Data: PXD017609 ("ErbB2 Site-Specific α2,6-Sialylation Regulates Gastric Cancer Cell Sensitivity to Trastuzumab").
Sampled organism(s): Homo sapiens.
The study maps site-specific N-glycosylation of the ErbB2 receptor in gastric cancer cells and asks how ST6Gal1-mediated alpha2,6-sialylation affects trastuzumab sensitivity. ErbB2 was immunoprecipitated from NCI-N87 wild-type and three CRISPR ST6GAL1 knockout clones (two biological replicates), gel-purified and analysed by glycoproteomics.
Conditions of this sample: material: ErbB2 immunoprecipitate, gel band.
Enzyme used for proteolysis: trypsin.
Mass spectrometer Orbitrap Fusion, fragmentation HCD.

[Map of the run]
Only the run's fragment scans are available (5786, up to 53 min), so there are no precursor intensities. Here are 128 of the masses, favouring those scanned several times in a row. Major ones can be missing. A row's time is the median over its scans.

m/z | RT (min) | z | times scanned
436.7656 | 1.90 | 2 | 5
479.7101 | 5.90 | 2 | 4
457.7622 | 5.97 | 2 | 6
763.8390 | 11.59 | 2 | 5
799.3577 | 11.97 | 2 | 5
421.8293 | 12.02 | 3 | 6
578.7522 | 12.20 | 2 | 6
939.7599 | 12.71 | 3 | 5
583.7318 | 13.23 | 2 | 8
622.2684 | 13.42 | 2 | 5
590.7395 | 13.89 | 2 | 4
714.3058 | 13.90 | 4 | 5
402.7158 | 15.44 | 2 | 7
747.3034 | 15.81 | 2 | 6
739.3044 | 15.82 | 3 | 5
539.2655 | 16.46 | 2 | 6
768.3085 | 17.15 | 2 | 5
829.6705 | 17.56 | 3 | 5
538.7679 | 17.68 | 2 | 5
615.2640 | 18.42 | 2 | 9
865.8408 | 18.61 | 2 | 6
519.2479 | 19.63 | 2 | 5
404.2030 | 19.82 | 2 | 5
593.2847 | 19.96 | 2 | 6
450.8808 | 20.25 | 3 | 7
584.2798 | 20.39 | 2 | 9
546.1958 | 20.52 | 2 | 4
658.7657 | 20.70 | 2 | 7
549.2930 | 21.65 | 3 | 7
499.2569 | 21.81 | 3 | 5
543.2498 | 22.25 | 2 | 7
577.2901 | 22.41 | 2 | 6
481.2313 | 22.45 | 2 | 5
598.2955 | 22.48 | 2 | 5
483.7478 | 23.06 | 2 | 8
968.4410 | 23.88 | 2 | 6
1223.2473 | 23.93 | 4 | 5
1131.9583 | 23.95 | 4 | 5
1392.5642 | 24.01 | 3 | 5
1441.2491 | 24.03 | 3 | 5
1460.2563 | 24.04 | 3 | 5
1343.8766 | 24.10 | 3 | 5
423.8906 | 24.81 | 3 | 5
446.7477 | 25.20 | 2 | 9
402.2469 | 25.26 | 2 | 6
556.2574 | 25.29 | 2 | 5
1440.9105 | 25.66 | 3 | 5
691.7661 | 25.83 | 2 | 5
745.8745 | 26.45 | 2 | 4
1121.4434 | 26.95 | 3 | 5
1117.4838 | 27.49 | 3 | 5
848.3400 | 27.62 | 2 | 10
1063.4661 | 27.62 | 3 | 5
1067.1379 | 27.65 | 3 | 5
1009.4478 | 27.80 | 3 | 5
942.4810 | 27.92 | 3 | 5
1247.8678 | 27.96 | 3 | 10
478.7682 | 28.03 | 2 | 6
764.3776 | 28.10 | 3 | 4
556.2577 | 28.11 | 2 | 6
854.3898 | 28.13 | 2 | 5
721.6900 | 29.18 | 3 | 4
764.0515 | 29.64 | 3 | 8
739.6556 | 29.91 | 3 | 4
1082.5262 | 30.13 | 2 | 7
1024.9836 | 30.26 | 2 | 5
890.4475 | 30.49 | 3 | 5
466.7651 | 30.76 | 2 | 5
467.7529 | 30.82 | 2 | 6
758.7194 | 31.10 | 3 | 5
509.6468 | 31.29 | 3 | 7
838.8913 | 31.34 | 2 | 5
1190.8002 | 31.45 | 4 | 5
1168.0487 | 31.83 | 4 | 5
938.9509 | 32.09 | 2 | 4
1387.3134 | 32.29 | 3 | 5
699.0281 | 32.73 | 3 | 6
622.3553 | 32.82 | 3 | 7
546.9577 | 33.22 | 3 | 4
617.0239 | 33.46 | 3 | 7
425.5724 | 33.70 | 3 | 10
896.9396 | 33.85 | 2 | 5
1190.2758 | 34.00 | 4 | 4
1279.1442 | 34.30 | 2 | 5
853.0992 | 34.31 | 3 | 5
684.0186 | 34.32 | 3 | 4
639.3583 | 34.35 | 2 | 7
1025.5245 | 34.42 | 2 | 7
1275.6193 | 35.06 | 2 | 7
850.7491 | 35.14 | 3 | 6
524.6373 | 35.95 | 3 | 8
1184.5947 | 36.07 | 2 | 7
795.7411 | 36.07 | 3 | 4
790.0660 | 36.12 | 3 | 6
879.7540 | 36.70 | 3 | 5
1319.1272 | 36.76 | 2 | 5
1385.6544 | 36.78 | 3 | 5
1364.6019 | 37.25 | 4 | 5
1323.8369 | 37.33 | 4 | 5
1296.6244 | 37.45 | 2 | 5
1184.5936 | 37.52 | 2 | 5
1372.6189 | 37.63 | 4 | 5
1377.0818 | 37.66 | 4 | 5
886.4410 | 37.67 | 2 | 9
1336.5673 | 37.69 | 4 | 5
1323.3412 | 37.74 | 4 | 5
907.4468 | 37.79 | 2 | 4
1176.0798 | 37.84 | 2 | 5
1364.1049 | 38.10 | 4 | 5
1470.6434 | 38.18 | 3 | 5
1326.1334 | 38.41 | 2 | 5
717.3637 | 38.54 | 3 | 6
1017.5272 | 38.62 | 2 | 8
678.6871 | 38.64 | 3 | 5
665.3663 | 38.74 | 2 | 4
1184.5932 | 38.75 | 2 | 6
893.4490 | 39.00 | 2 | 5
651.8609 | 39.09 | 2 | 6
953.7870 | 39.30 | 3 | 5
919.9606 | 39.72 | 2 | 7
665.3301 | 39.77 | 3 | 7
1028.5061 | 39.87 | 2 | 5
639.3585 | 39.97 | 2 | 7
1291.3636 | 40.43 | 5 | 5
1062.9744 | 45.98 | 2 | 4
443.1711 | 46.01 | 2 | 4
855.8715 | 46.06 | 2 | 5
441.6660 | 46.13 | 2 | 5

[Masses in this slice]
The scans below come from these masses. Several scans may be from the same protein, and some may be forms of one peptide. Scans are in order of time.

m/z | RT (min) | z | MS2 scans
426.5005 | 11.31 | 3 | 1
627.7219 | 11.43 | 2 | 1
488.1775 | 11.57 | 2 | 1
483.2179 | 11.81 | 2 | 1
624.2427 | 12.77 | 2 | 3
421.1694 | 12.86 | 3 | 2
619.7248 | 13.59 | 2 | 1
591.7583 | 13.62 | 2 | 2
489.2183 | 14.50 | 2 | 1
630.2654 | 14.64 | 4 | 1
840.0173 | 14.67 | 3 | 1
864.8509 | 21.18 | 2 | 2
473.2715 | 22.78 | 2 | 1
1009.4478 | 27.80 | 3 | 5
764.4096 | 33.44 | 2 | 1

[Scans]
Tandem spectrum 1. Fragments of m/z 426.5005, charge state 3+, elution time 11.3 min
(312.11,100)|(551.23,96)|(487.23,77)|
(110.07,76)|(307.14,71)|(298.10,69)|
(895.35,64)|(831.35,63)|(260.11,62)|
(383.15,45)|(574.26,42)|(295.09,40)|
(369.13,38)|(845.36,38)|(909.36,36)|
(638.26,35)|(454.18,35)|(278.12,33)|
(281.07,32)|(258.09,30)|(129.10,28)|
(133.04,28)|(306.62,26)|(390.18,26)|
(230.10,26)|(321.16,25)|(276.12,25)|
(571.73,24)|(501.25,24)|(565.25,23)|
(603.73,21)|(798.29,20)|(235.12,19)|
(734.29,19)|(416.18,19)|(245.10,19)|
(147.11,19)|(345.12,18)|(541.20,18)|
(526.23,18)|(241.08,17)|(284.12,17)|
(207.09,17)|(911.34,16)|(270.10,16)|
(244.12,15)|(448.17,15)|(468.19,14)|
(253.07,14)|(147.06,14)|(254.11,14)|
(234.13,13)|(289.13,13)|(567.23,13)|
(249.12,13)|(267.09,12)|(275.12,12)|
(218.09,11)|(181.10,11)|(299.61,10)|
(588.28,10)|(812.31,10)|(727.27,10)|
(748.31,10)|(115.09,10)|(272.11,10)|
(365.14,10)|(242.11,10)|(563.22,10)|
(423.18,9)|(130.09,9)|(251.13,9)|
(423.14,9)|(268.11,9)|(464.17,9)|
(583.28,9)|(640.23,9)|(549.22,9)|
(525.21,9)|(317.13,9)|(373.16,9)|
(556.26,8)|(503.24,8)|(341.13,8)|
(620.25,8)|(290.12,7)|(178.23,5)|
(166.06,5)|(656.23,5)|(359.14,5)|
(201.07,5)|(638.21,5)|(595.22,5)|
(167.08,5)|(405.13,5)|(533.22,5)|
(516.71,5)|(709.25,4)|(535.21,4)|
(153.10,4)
Top candidate: AC[+71.0371]HPC[+57.0215]SPM[+15.9949]C[+57.0215]K
Certainty: 0.85
Runners-up: nothing close
What each peak is:
147.11 y1+ +K
307.14 y2+ +C[+57.0215]
454.18 y3+ +M[+15.9949]
551.23 y4+ +P
276.12 y4++
638.26 y5+ +S
798.29 y6+ +C[+57.0215]
895.35 y7+ +P
448.17 y7++
516.71 y8++ +H
603.73 y9++ +C[+71.0371]
383.15 b3+ +AC[+71.0371]H
640.23 b5+ +PC[+57.0215]
727.27 b6+ +S
129.10 y1-H2O+
130.09 y1-NH3+
289.13 y2-H2O+
290.12 y2-NH3+
390.18 y3-CH4SO+
487.23 y4-CH4SO+
533.22 y4-H2O+
244.12 y4-CH4SO++
574.26 y5-CH4SO+
620.25 y5-H2O+
734.29 y6-CH4SO+
831.35 y7-CH4SO+
416.18 y7-CH4SO++
571.73 y9-CH4SO++
595.22 y9-NH3++
365.14 b3-H2O+
709.25 b6-H2O+
218.09 a2+
345.12 internal PC[+57.0215]S
405.13 internal PM[+15.9949]C[+57.0215]
110.07 imm H
133.04 imm C(cam)

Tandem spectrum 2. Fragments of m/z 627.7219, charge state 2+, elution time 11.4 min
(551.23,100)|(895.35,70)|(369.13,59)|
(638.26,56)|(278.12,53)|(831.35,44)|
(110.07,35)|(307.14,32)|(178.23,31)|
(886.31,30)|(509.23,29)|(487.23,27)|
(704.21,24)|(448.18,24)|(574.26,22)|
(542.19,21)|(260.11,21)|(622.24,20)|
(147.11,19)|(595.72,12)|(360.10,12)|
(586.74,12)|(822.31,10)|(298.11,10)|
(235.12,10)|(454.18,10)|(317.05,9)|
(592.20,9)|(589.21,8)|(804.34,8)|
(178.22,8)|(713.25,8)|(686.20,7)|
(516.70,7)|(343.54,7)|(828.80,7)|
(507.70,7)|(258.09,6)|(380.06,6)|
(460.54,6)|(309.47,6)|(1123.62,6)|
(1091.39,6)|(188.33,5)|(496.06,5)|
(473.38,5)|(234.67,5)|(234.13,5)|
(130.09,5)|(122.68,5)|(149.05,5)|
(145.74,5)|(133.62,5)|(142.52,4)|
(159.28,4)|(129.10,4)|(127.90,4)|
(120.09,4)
Against scan 1, this peptide measures about 23.05 Da lighter. Shared peaks include that scan's y1+, y2+, y3+, y4+ and y5+. Shifted by that mass, divided by the ion's charge: scan 1's b6+ to 704.21, y9++ to 592.20.
Top candidate: AC[+57.0215]HPC[+47.9847]SPM[+15.9949]C[+57.0215]K
Certainty: 0.85
Runners-up: nothing close
What each peak is:
147.11 y1+ +K
307.14 y2+ +C[+57.0215]
454.18 y3+ +M[+15.9949]
551.23 y4+ +P
638.26 y5+ +S
886.31 y7+ +PC[+47.9847]
592.20 y9++ +C[+57.0215]H
369.13 b3+ +AC[+57.0215]H
704.21 b6+ +PC[+47.9847]S
129.10 y1-H2O+
130.09 y1-NH3+
487.23 y4-CH4SO+
574.26 y5-CH4SO+
822.31 y7-CH4SO+
448.18 b4-H2O+
686.20 b6-H2O+
595.72 precursor-CH4SO++
235.12 internal HP
110.07 imm H

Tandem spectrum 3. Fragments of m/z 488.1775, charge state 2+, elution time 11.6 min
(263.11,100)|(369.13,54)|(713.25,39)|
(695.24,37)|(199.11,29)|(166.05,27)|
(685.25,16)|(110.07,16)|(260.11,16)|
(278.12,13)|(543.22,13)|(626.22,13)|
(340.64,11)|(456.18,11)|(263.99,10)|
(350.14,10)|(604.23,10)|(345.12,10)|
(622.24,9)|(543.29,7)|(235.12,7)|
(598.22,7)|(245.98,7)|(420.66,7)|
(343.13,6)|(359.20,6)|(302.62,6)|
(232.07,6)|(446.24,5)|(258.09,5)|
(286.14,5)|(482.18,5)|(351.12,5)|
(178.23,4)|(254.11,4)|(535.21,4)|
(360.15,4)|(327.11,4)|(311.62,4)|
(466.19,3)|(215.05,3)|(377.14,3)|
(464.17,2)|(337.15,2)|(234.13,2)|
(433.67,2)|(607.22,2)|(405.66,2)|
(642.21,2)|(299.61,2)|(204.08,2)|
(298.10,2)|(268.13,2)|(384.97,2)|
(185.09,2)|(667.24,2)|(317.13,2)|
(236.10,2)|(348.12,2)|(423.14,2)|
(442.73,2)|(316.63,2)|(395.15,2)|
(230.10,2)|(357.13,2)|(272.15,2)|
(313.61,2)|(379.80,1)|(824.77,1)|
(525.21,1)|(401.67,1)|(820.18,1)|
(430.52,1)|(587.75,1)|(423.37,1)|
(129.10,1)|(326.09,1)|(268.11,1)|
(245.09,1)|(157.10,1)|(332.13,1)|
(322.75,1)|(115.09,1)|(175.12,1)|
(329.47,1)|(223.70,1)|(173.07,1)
Top candidate: AC[+57.0215]HPC[+57.0215]SPM[+15.9949]
Certainty: 0.99
Runners-up: nothing close
What each peak is:
166.05 y1+ +M[+15.9949]
263.11 y2+ +P
350.14 y3+ +S
607.22 y5+ +PC[+57.0215]
232.07 b2+ +AC[+57.0215]
369.13 b3+ +H
466.19 b4+ +P
626.22 b5+ +C[+57.0215]
313.61 b5++
713.25 b6+ +S
357.13 b6++
405.66 b7++ +P
199.11 y2-CH4SO+
245.09 y2-H2O+
286.14 y3-CH4SO+
332.13 y3-H2O+
543.22 y5-CH4SO+
351.12 b3-H2O+
695.24 b6-H2O+
348.12 b6-H2O++
204.08 a2+
598.22 a5+
685.25 a6+
456.18 precursor-CH4SO++
157.10 internal SP-CO
185.09 internal SP
230.10 internal PC[+57.0215]-CO
235.12 internal HP
258.09 internal PC[+57.0215]
298.10 internal C[+57.0215]H
327.11 internal PC[+57.0215]S-H2O
345.12 internal PC[+57.0215]S
395.15 internal C[+57.0215]HP
482.18 internal HPC[+57.0215]S
110.07 imm H

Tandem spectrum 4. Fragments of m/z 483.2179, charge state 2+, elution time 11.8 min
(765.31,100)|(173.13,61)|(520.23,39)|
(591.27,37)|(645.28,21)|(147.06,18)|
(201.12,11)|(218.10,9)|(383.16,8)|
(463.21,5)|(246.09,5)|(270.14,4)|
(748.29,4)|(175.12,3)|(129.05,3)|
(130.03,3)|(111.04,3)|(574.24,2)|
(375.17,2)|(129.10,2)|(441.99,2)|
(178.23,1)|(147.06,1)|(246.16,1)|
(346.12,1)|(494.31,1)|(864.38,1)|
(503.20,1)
Top candidate: TVC[+71.0371]AGGC[+57.0215]AR
Certainty: 0.90
Runners-up: nothing close
What each peak is:
175.12 y1+ +R
246.16 y2+ +A
463.21 y4+ +GC[+57.0215]
520.23 y5+ +G
591.27 y6+ +A
765.31 y7+ +C[+71.0371]
383.16 y7++
864.38 y8+ +V
201.12 b2+ +TV
375.17 b3+ +C[+71.0371]
503.20 y5-NH3+
574.24 y6-NH3+
748.29 y7-NH3+
173.13 a2+
218.10 internal C[+71.0371]A-CO
246.09 internal C[+71.0371]A
346.12 internal AGGC[+57.0215]

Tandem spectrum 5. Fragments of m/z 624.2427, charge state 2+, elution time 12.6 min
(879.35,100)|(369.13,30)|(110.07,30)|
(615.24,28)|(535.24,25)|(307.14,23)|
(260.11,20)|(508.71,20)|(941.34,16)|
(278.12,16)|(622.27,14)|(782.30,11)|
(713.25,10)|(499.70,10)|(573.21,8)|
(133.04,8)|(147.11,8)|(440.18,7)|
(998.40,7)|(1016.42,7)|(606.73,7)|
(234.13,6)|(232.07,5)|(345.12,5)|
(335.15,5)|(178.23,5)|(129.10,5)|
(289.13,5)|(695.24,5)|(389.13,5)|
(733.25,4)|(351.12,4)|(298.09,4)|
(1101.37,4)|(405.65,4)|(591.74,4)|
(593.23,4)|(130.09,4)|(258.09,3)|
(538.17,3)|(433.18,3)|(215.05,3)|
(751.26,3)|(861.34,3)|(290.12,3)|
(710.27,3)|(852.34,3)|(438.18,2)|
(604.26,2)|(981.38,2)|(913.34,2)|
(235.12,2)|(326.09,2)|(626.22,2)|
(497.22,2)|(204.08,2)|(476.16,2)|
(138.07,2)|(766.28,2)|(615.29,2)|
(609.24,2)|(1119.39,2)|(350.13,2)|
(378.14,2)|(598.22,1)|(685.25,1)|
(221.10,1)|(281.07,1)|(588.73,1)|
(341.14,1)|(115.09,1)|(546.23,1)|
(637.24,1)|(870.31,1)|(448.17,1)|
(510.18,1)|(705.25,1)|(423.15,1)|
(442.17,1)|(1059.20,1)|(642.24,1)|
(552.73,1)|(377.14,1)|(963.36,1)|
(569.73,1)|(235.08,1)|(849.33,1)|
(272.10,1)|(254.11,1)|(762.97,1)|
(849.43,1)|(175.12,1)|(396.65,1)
Against scan 2, this peptide measures about 6.96 Da lighter. The peaks in common include that scan's b3+, y1+ and y2+. Shifted by that mass, divided by the ion's charge: scan 2's y7+ to 879.35, y9++ to 588.73.
Top candidate: AC[+57.0215]HPC[+57.0215]SPMC[+57.0215]K
Certainty: 0.99
Runners-up: nothing close
What each peak is:
147.11 y1+ +K
307.14 y2+ +C[+57.0215]
438.18 y3+ +M
535.24 y4+ +P
622.27 y5+ +S
782.30 y6+ +C[+57.0215]
879.35 y7+ +P
440.18 y7++
1016.42 y8+ +H
508.71 y8++
588.73 y9++ +C[+57.0215]
232.07 b2+ +AC[+57.0215]
369.13 b3+ +H
626.22 b5+ +PC[+57.0215]
713.25 b6+ +S
405.65 b7++ +P
941.34 b8+ +M
1101.37 b9+ +C[+57.0215]
129.10 y1-H2O+
130.09 y1-NH3+
289.13 y2-H2O+
290.12 y2-NH3+
604.26 y5-H2O+
861.34 y7-H2O+
998.40 y8-H2O+
499.70 y8-H2O++
351.12 b3-H2O+
695.24 b6-H2O+
396.65 b7-H2O++
204.08 a2+
341.14 a3+
598.22 a5+
685.25 a6+
913.34 a8+
615.24 precursor-H2O++
235.12 internal HP
258.09 internal PC[+57.0215]
298.09 internal C[+57.0215]H
345.12 internal PC[+57.0215]S
389.13 internal PMC[+57.0215]
442.17 internal PC[+57.0215]SP
476.16 internal C[+57.0215]SPM
573.21 internal PC[+57.0215]SPM
733.25 internal PC[+57.0215]SPMC[+57.0215]
110.07 imm H
133.04 imm C(cam)

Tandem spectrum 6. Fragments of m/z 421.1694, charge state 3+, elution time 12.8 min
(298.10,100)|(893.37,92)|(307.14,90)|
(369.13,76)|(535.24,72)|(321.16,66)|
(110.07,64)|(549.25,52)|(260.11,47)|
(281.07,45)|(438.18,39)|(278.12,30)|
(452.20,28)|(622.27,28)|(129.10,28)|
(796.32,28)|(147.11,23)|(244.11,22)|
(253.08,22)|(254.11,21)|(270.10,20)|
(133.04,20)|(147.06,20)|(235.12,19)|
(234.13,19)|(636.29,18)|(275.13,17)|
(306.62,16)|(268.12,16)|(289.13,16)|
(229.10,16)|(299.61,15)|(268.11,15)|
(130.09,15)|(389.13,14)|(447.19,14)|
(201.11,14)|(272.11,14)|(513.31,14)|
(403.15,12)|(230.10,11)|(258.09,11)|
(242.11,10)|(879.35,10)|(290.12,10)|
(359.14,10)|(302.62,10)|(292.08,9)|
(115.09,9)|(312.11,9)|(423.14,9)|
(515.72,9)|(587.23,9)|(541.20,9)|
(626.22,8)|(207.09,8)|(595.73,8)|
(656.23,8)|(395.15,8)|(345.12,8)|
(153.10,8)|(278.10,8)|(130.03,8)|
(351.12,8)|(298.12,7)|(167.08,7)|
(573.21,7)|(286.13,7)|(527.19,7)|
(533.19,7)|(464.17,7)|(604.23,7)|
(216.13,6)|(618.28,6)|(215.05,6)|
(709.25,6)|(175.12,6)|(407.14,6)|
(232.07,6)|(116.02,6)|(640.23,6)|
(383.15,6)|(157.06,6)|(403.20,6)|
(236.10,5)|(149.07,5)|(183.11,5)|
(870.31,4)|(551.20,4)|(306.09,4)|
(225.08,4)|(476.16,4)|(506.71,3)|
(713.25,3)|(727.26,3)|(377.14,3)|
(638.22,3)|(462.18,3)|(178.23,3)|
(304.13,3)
Compared with scan 5, the neutral mass is about 14.02 Da heavier. The peaks in common include that scan's b2+, b3+, y1+, y2+, y3+, y4+ and y5+. Shifted by that mass, divided by the ion's charge: scan 5's b5+ to 640.23, b6+ to 727.26, y6+ to 796.32, y7+ to 893.37, y7++ to 447.19.
Top candidate: AC[+57.0215]HPC[+71.0371]SPMC[+57.0215]K
Certainty: 0.90
Runners-up: nothing close
What each peak is:
147.11 y1+ +K
307.14 y2+ +C[+57.0215]
438.18 y3+ +M
535.24 y4+ +P
268.12 y4++
622.27 y5+ +S
796.32 y6+ +C[+71.0371]
893.37 y7+ +P
447.19 y7++
515.72 y8++ +H
595.73 y9++ +C[+57.0215]
232.07 b2+ +AC[+57.0215]
369.13 b3+ +H
640.23 b5+ +PC[+71.0371]
727.26 b6+ +S
129.10 y1-H2O+
130.09 y1-NH3+
289.13 y2-H2O+
290.12 y2-NH3+
506.71 y8-H2O++
351.12 b3-H2O+
709.25 b6-H2O+
359.14 internal PC[+71.0371]S
389.13 internal PMC[+57.0215]
395.15 internal C[+57.0215]HP
476.16 internal SPMC[+57.0215]
587.23 internal PC[+71.0371]SPM
110.07 imm H
133.04 imm C(cam)

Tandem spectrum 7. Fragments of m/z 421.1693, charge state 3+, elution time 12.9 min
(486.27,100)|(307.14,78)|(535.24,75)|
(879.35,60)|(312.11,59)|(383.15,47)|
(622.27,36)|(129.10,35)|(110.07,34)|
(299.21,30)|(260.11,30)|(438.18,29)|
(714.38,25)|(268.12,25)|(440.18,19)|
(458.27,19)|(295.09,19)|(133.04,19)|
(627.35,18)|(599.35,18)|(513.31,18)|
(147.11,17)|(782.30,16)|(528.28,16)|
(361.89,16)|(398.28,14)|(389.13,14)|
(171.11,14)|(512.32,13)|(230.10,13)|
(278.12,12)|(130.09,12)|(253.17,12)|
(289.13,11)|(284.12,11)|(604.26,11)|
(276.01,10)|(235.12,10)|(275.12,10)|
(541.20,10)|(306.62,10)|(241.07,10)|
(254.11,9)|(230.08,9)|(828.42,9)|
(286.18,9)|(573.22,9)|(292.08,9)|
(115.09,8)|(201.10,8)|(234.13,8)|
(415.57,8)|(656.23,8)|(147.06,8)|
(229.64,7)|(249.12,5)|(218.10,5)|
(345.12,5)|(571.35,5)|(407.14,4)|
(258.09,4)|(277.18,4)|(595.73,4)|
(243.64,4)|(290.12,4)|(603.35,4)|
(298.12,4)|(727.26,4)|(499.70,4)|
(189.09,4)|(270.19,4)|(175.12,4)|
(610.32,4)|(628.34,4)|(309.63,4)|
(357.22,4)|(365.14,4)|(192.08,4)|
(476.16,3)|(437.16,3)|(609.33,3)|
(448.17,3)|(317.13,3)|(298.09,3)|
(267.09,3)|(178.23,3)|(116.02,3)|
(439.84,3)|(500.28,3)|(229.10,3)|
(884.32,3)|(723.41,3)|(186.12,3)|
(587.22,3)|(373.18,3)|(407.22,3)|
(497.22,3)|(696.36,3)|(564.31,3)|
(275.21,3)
The same precursor as scan 6 and at about the same time. A modification may sit on another residue here, which would move the fragments between the two sites. The peaks in common include that scan's b6+, y1+, y2+, y3+, y4+, y4++, y5+ and y9++.
Top candidate: AC[+71.0371]HPC[+57.0215]SPMC[+57.0215]K
Certainty: 0.75
Runners-up: nothing close
What each peak is:
147.11 y1+ +K
307.14 y2+ +C[+57.0215]
438.18 y3+ +M
535.24 y4+ +P
268.12 y4++
622.27 y5+ +S
782.30 y6+ +C[+57.0215]
879.35 y7+ +P
440.18 y7++
595.73 y9++ +C[+71.0371]H
383.15 b3+ +AC[+71.0371]H
192.08 b3++
727.26 b6+ +PC[+57.0215]S
129.10 y1-H2O+
130.09 y1-NH3+
289.13 y2-H2O+
290.12 y2-NH3+
604.26 y5-H2O+
499.70 y8-H2O++
587.22 y9-NH3++
365.14 b3-H2O+
218.10 a2+
345.12 internal PC[+57.0215]S
389.13 internal PMC[+57.0215]
476.16 internal C[+57.0215]SPM
573.22 internal PC[+57.0215]SPM
110.07 imm H
133.04 imm C(cam)

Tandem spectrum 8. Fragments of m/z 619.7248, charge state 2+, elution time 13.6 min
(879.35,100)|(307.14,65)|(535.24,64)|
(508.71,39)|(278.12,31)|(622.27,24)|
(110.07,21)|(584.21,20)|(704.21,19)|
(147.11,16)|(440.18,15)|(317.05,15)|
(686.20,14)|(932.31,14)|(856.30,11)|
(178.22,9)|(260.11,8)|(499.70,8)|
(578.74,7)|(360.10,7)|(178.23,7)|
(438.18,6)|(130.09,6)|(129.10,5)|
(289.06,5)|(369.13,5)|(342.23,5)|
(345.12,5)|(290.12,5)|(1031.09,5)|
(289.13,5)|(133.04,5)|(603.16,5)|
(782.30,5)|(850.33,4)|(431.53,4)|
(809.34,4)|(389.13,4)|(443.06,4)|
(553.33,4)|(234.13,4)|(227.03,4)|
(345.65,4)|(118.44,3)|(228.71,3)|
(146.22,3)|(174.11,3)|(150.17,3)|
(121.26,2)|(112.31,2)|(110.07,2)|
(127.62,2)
Against scan 5, the neutral mass is about 9.04 Da lighter. The peaks in common include that scan's y2+, y3+, y4+, y5+, y6+, y7+, y7++ and y8++. Shifted by that mass, divided by the ion's charge: scan 5's b3+ to 360.10, b6+ to 704.21, b8+ to 932.31, y9++ to 584.21.
Top candidate: AC[+47.9847]HPC[+57.0215]SPMC[+57.0215]K
Certainty: 0.90
Runners-up: nothing close
What each peak is:
147.11 y1+ +K
307.14 y2+ +C[+57.0215]
438.18 y3+ +M
535.24 y4+ +P
622.27 y5+ +S
782.30 y6+ +C[+57.0215]
879.35 y7+ +P
440.18 y7++
508.71 y8++ +H
584.21 y9++ +C[+47.9847]
360.10 b3+ +AC[+47.9847]H
704.21 b6+ +PC[+57.0215]S
932.31 b8+ +PM
129.10 y1-H2O+
130.09 y1-NH3+
289.13 y2-H2O+
290.12 y2-NH3+
499.70 y8-H2O++
686.20 b6-H2O+
289.06 internal C[+47.9847]H
345.12 internal PC[+57.0215]S
389.13 internal PMC[+57.0215]
110.07 imm H
133.04 imm C(cam)

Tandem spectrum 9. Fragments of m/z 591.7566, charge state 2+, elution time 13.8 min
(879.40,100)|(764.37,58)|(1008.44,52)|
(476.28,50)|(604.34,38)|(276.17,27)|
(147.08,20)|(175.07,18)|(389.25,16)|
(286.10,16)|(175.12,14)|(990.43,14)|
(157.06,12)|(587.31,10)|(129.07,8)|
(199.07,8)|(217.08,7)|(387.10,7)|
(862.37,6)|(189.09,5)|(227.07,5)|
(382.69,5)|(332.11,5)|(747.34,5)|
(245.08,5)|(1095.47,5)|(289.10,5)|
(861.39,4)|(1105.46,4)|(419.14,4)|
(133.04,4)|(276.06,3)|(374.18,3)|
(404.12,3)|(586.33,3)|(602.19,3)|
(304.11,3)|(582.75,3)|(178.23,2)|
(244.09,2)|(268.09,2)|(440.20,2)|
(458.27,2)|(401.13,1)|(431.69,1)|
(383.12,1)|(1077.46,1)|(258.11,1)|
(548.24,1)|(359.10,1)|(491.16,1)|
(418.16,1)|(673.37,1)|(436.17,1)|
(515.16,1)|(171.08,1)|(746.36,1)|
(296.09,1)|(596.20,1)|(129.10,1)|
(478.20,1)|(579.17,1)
Top candidate: SSEDC[+57.0215]QSLTR
Certainty: 0.99
Runners-up: nothing close
What each peak is:
175.12 y1+ +R
276.17 y2+ +T
389.25 y3+ +L
476.28 y4+ +S
604.34 y5+ +Q
764.37 y6+ +C[+57.0215]
382.69 y6++
879.40 y7+ +D
440.20 y7++
1008.44 y8+ +E
1095.47 y9+ +S
548.24 y9++
175.07 b2+ +SS
304.11 b3+ +E
419.14 b4+ +D
579.17 b5+ +C[+57.0215]
458.27 y4-H2O+
586.33 y5-H2O+
587.31 y5-NH3+
746.36 y6-H2O+
747.34 y6-NH3+
374.18 y6-NH3++
861.39 y7-H2O+
862.37 y7-NH3+
431.69 y7-NH3++
990.43 y8-H2O+
1077.46 y9-H2O+
157.06 b2-H2O+
286.10 b3-H2O+
401.13 b4-H2O+
147.08 a2+
582.75 precursor-H2O++
189.09 internal SE-CO
199.07 internal SE-H2O
217.08 internal SE
227.07 internal ED-H2O
245.08 internal ED
276.06 internal DC[+57.0215]
289.10 internal C[+57.0215]Q
332.11 internal SED
404.12 internal DC[+57.0215]Q
491.16 internal DC[+57.0215]QS
133.04 imm C(cam)

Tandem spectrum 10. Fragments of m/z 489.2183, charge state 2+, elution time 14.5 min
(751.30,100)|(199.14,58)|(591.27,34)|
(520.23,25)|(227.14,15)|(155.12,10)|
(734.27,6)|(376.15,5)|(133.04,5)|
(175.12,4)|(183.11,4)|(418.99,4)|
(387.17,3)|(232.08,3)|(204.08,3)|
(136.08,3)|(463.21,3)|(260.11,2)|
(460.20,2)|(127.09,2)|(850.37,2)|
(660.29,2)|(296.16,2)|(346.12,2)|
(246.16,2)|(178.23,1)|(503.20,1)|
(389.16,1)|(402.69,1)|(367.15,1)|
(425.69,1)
Compared with scan 4, the neutral mass is about 12.00 Da heavier. The peaks in common include that scan's y1+, y2+, y4+, y5+ and y6+. Moved by the same mass: scan 4's b3+ to 387.17.
Top candidate: [+26.0157]-TVC[+57.0215]AGGC[+57.0215]AR
Certainty: 0.80
Runners-up: nothing close
What each peak is:
175.12 y1+ +R
246.16 y2+ +A
463.21 y4+ +GC[+57.0215]
520.23 y5+ +G
591.27 y6+ +A
751.30 y7+ +C[+57.0215]
376.15 y7++
850.37 y8+ +V
425.69 y8++
227.14 b2+ +[+26.0157]-TV
387.17 b3+ +C[+57.0215]
389.16 y3-NH3+
503.20 y5-NH3+
734.27 y7-NH3+
199.14 a2+
204.08 internal C[+57.0215]A-CO
232.08 internal C[+57.0215]A
260.11 internal VC[+57.0215]
346.12 internal C[+57.0215]AGG
133.04 imm C(cam)

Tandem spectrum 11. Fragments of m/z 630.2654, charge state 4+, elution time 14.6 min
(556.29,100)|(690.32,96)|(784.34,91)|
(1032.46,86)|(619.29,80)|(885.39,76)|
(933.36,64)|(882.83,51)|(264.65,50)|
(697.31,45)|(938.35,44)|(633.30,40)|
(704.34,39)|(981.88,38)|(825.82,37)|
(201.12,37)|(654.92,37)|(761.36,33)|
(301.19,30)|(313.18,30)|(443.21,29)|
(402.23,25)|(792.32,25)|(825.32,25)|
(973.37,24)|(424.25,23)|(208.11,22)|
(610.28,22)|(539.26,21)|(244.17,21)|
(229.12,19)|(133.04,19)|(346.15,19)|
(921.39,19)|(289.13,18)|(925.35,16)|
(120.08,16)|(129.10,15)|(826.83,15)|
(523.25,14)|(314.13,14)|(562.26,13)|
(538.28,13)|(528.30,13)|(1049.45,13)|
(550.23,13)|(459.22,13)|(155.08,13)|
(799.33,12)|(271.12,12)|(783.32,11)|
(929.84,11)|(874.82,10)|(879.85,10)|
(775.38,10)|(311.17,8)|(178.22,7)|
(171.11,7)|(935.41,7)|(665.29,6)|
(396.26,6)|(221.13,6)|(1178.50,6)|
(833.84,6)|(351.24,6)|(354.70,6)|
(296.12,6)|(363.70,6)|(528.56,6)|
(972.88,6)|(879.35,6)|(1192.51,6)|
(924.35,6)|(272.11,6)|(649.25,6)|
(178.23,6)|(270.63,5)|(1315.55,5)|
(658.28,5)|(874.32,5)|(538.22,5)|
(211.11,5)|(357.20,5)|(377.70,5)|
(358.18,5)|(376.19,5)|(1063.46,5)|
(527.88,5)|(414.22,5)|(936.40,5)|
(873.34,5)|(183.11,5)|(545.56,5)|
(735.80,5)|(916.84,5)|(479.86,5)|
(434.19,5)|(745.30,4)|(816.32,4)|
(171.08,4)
Top candidate: C[+57.0215]KGPLPTDC[+57.0215]C[+71.0371]HEQC[+57.0215]AAGC[+57.0215]TGPK
Certainty: 0.90
Runners-up: nothing close
What each peak is:
244.17 y2+ +PK
301.19 y3+ +G
402.23 y4+ +T
562.26 y5+ +C[+57.0215]
619.29 y6+ +G
690.32 y7+ +A
761.36 y8+ +A
921.39 y9+ +C[+57.0215]
1049.45 y10+ +Q
1178.50 y11+ +E
1315.55 y12+ +H
658.28 y12++
745.30 y13++ +C[+71.0371]
825.32 y14++ +C[+57.0215]
882.83 y15++ +D
933.36 y16++ +T
981.88 y17++ +P
654.92 y17+++
289.13 b2+ +C[+57.0215]K
346.15 b3+ +G
443.21 b4+ +P
556.29 b5+ +L
377.70 b7++ +PT
799.33 b13++
879.35 b14++ +C[+57.0215]
129.10 y1-H2O+
816.32 y14-H2O++
874.32 y15-NH3++
924.35 y16-H2O++
972.88 y17-H2O++
973.37 y17-NH3++
271.12 b2-H2O+
272.11 b2-NH3+
538.28 b5-H2O+
539.26 b5-NH3+
133.04 a1+
528.30 a5+
155.08 internal GP
296.12 internal PTD-H2O
314.13 internal PTD
396.26 internal KGPL
825.82 y14++ M+1
874.82 y15-NH3++ M+1
879.85 b14++ M+1

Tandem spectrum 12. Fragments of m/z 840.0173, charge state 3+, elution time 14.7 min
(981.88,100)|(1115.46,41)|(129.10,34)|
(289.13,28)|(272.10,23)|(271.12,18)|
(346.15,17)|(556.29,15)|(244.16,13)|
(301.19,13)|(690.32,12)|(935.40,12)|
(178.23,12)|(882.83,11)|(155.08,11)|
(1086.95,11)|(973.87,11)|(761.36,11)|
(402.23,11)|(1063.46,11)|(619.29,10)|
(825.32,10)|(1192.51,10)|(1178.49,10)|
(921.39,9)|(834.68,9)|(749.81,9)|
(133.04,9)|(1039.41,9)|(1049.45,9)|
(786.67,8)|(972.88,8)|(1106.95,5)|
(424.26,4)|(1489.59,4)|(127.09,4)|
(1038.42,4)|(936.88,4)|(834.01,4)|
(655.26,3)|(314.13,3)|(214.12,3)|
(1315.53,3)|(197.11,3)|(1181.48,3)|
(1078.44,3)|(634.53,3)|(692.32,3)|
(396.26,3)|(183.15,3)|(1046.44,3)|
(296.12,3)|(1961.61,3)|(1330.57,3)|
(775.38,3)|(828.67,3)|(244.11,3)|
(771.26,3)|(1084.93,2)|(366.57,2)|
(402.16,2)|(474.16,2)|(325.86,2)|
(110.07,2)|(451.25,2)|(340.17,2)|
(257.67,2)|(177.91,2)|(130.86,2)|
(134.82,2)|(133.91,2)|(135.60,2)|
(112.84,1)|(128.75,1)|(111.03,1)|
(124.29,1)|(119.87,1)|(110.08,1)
Same neutral mass as scan 11, at another charge and at about the same time. Shared peaks include scan 11's y7+, y8+, y9+, y10+, y11+, y14++, y15++ and y17++.
Top candidate: C[+57.0215]KGPLPTDC[+57.0215]C[+71.0371]HEQC[+57.0215]AAGC[+57.0215]TGPK
Certainty: 0.75
Runners-up: nothing close
What each peak is:
244.16 y2+ +PK
301.19 y3+ +G
402.23 y4+ +T
619.29 y6+ +GC[+57.0215]
690.32 y7+ +A
761.36 y8+ +A
921.39 y9+ +C[+57.0215]
1049.45 y10+ +Q
1178.49 y11+ +E
1489.59 y13+ +C[+71.0371]H
825.32 y14++ +C[+57.0215]
882.83 y15++ +D
981.88 y17++ +PT
1038.42 y18++ +L
1086.95 y19++ +P
1115.46 y20++ +G
786.67 y21+++ +K
289.13 b2+ +C[+57.0215]K
346.15 b3+ +G
556.29 b5+ +PL
129.10 y1-H2O+
972.88 y17-H2O++
1078.44 y19-NH3++
1106.95 y20-NH3++
271.12 b2-H2O+
272.10 b2-NH3+
133.04 a1+
834.01 precursor-H2O+++
127.09 internal GP-CO
155.08 internal GP
296.12 internal PTD-H2O
314.13 internal PTD
396.26 internal KGPL
474.16 internal PTDC[+57.0215]
110.07 imm H

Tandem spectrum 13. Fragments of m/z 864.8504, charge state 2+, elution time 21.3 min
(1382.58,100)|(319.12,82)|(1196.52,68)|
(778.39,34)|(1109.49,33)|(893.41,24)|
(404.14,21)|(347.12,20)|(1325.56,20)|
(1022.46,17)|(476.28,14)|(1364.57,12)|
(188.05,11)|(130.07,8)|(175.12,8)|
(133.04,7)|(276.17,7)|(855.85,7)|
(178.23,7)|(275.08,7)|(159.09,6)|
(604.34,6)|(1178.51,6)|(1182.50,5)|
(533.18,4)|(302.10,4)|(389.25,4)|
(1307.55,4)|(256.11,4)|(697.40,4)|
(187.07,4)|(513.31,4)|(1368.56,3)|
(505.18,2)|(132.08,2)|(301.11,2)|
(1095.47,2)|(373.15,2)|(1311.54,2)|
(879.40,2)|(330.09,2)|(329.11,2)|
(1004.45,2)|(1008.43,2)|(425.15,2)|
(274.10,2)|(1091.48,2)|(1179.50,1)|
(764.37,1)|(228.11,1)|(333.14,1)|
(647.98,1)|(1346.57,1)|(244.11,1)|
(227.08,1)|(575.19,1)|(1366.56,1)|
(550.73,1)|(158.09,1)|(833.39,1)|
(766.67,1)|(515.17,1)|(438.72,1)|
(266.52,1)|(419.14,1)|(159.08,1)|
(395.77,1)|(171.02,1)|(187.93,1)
Against scan 9, the neutral mass is about 546.19 Da heavier. The peaks in common include that scan's y1+, y2+, y3+, y4+ and y5+.
Top candidate: C[+57.0215]WGESSEDC[+71.0371]QSLTR
Certainty: 0.90
Runners-up: nothing close
What each peak is:
175.12 y1+ +R
276.17 y2+ +T
389.25 y3+ +L
476.28 y4+ +S
604.34 y5+ +Q
778.39 y6+ +C[+71.0371]
893.41 y7+ +D
1022.46 y8+ +E
1109.49 y9+ +S
1196.52 y10+ +S
1325.56 y11+ +E
1382.58 y12+ +G
347.12 b2+ +C[+57.0215]W
404.14 b3+ +G
533.18 b4+ +E
158.09 y1-NH3+
1004.45 y8-H2O+
1091.48 y9-H2O+
1178.51 y10-H2O+
1179.50 y10-NH3+
1307.55 y11-H2O+
1364.57 y12-H2O+
329.11 b2-H2O+
515.17 b4-H2O+
133.04 a1+
319.12 a2+
505.18 a4+
855.85 precursor-H2O++
159.08 internal GE-CO
187.07 internal GE
244.11 internal WG
274.10 internal GES
373.15 internal WGE
419.14 internal SSED
159.09 imm W

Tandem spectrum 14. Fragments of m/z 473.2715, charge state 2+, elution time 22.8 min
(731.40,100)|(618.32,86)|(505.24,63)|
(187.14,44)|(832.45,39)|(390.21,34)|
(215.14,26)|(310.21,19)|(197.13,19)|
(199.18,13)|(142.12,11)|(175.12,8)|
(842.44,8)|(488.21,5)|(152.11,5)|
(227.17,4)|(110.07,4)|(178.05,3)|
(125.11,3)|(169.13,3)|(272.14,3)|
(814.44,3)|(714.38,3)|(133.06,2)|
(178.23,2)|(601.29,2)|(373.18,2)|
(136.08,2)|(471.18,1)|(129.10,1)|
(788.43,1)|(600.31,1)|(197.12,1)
Top candidate: LTLIDTNR
Certainty: 0.99
Runners-up: nothing close
What each peak is:
175.12 y1+ +R
390.21 y3+ +TN
505.24 y4+ +D
618.32 y5+ +I
731.40 y6+ +L
832.45 y7+ +T
215.14 b2+ +LT
272.14 y2-NH3+
373.18 y3-NH3+
488.21 y4-NH3+
600.31 y5-H2O+
601.29 y5-NH3+
714.38 y6-NH3+
814.44 y7-H2O+
197.13 b2-H2O+
310.21 b3-H2O+
187.14 a2+
199.18 internal LI-CO
227.17 internal LI

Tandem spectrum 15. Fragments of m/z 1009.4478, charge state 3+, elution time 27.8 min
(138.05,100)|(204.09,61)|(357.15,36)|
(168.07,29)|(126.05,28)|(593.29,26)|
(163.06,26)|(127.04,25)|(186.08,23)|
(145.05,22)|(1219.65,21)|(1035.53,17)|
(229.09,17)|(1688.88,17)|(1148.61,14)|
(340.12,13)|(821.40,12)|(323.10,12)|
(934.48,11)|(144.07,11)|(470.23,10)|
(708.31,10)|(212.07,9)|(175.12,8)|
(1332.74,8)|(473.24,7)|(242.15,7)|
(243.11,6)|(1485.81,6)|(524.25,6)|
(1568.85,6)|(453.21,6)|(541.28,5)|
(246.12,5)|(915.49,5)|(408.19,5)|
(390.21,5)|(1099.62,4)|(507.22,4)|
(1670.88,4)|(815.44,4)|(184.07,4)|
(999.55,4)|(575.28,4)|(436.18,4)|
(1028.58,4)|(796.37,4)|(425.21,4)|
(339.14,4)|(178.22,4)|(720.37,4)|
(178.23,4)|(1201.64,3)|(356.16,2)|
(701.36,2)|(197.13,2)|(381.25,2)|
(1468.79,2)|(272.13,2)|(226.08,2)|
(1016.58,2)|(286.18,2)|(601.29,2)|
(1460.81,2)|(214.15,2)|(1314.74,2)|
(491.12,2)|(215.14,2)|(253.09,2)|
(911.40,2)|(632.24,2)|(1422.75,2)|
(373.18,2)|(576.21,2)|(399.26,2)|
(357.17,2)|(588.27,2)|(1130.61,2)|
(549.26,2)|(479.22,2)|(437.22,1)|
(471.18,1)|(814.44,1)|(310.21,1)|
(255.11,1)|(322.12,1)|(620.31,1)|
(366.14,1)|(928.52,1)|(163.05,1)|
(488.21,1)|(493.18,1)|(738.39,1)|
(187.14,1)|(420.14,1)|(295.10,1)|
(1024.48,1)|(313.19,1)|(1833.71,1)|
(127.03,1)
Top candidate: NNQLALTLIDTN[+1540.5285]R
Certainty: 0.90
Runners-up: nothing close
What each peak is:
175.12 y1+ +R
390.21 y3+ +TN
1016.58 y9+
229.09 b2+ +NN
357.15 b3+ +Q
470.23 b4+ +L
541.28 b5+ +A
272.13 y2-NH3+
373.18 y3-NH3+
488.21 y4-NH3+
601.29 y5-NH3+
814.44 y7-H2O+
999.55 y9-NH3+
212.07 b2-NH3+
339.14 b3-H2O+
340.12 b3-NH3+
453.21 b4-NH3+
524.25 b5-NH3+
138.05 oxonium HexNAc fragment
144.07 oxonium HexNAc fragment
168.07 oxonium HexNAc-2H2O
186.08 oxonium HexNAc-H2O
204.09 oxonium HexNAc
366.14 oxonium HexHexNAc
1485.81 Y0+
1688.88 Y1+
187.14 internal LT-CO
197.13 internal LT-H2O
214.15 internal QL-CO
215.14 internal LT
242.15 internal QL
243.11 internal NQ
286.18 internal ALT
313.19 internal QLA
399.26 internal LALT

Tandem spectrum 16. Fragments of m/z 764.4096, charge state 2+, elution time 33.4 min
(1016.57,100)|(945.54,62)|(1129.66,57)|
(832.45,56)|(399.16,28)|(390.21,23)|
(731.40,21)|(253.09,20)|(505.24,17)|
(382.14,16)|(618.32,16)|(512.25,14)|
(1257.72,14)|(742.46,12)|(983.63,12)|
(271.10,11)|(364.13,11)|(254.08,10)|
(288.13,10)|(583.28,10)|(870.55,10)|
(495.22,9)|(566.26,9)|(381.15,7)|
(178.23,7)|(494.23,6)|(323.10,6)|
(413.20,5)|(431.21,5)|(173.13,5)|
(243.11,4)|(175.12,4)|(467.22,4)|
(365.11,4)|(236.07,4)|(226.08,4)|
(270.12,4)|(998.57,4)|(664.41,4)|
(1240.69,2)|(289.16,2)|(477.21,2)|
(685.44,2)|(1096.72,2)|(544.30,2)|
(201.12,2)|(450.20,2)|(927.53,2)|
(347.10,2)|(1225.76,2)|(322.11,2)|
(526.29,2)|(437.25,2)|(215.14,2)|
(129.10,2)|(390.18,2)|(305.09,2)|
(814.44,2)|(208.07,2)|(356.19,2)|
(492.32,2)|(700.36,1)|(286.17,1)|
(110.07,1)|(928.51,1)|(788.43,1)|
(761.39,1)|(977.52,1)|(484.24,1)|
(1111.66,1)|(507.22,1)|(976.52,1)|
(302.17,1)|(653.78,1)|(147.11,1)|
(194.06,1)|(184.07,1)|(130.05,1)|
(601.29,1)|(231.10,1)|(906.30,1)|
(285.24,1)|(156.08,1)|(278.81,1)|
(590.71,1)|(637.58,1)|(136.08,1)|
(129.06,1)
Top candidate: [+42.0106]-NNQLALTLIDTNR
Certainty: 0.40
Runners-up: nothing close
What each peak is:
175.12 y1+ +R
289.16 y2+ +N
390.21 y3+ +T
505.24 y4+ +D
618.32 y5+ +I
731.40 y6+ +L
832.45 y7+ +T
945.54 y8+ +L
1016.57 y9+ +A
1129.66 y10+ +L
1257.72 y11+ +Q
271.10 b2+ +[+42.0106]-NN
399.16 b3+ +Q
512.25 b4+ +L
583.28 b5+ +A
601.29 y5-NH3+
814.44 y7-H2O+
927.53 y8-H2O+
928.51 y8-NH3+
998.57 y9-H2O+
1240.69 y11-NH3+
253.09 b2-H2O+
254.08 b2-NH3+
381.15 b3-H2O+
382.14 b3-NH3+
494.23 b4-H2O+
495.22 b4-NH3+
566.26 b5-NH3+
129.06 a1+
243.11 a2+
215.14 internal LT
286.17 internal ALT
356.19 internal NQL

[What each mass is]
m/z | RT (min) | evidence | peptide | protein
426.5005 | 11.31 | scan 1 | AC[+71.0371]HPC[+57.0215]SPM[+15.9949]C[+57.0215]K | ERBB2
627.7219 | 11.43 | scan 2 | AC[+57.0215]HPC[+47.9847]SPM[+15.9949]C[+57.0215]K | ERBB2
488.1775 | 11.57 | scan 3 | AC[+57.0215]HPC[+57.0215]SPM[+15.9949] | ERBB2
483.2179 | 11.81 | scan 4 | TVC[+71.0371]AGGC[+57.0215]AR | ERBB2
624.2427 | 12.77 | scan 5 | AC[+57.0215]HPC[+57.0215]SPMC[+57.0215]K | ERBB2
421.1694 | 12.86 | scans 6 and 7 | AC[+57.0215]HPC[+71.0371]SPMC[+57.0215]K | ERBB2
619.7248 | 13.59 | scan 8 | AC[+47.9847]HPC[+57.0215]SPMC[+57.0215]K | ERBB2
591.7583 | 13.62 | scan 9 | SSEDC[+57.0215]QSLTR | ERBB2
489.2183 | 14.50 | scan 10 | [+26.0157]-TVC[+57.0215]AGGC[+57.0215]AR (uncertain) | ERBB2, if the peptide is right
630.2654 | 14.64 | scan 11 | C[+57.0215]KGPLPTDC[+57.0215]C[+71.0371]HEQC[+57.0215]AAGC[+57.0215]TGPK | ERBB2
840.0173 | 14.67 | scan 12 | C[+57.0215]KGPLPTDC[+57.0215]C[+71.0371]HEQC[+57.0215]AAGC[+57.0215]TGPK (uncertain) | ERBB2, if the peptide is right
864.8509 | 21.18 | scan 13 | C[+57.0215]WGESSEDC[+71.0371]QSLTR | ERBB2
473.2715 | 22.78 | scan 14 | LTLIDTNR | ERBB2
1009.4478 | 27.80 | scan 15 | NNQLALTLIDTN[+1540.5285]R | ERBB2
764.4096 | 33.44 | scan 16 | [+42.0106]-NNQLALTLIDTNR (only a guess) | ERBB2, if the peptide is right

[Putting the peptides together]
- Scans 1, 2, 3, 4, 5, 6, 8, 9, 11, 13, 14 and 15: 8 peptides of Receptor tyrosine-protein kinase erbB-2 (ERBB2, P04626). These scans cover residues 176-188, 191-200 and 204-248 of its 1255 residues. Scans 7, 10, 12 and 16 may belong here too.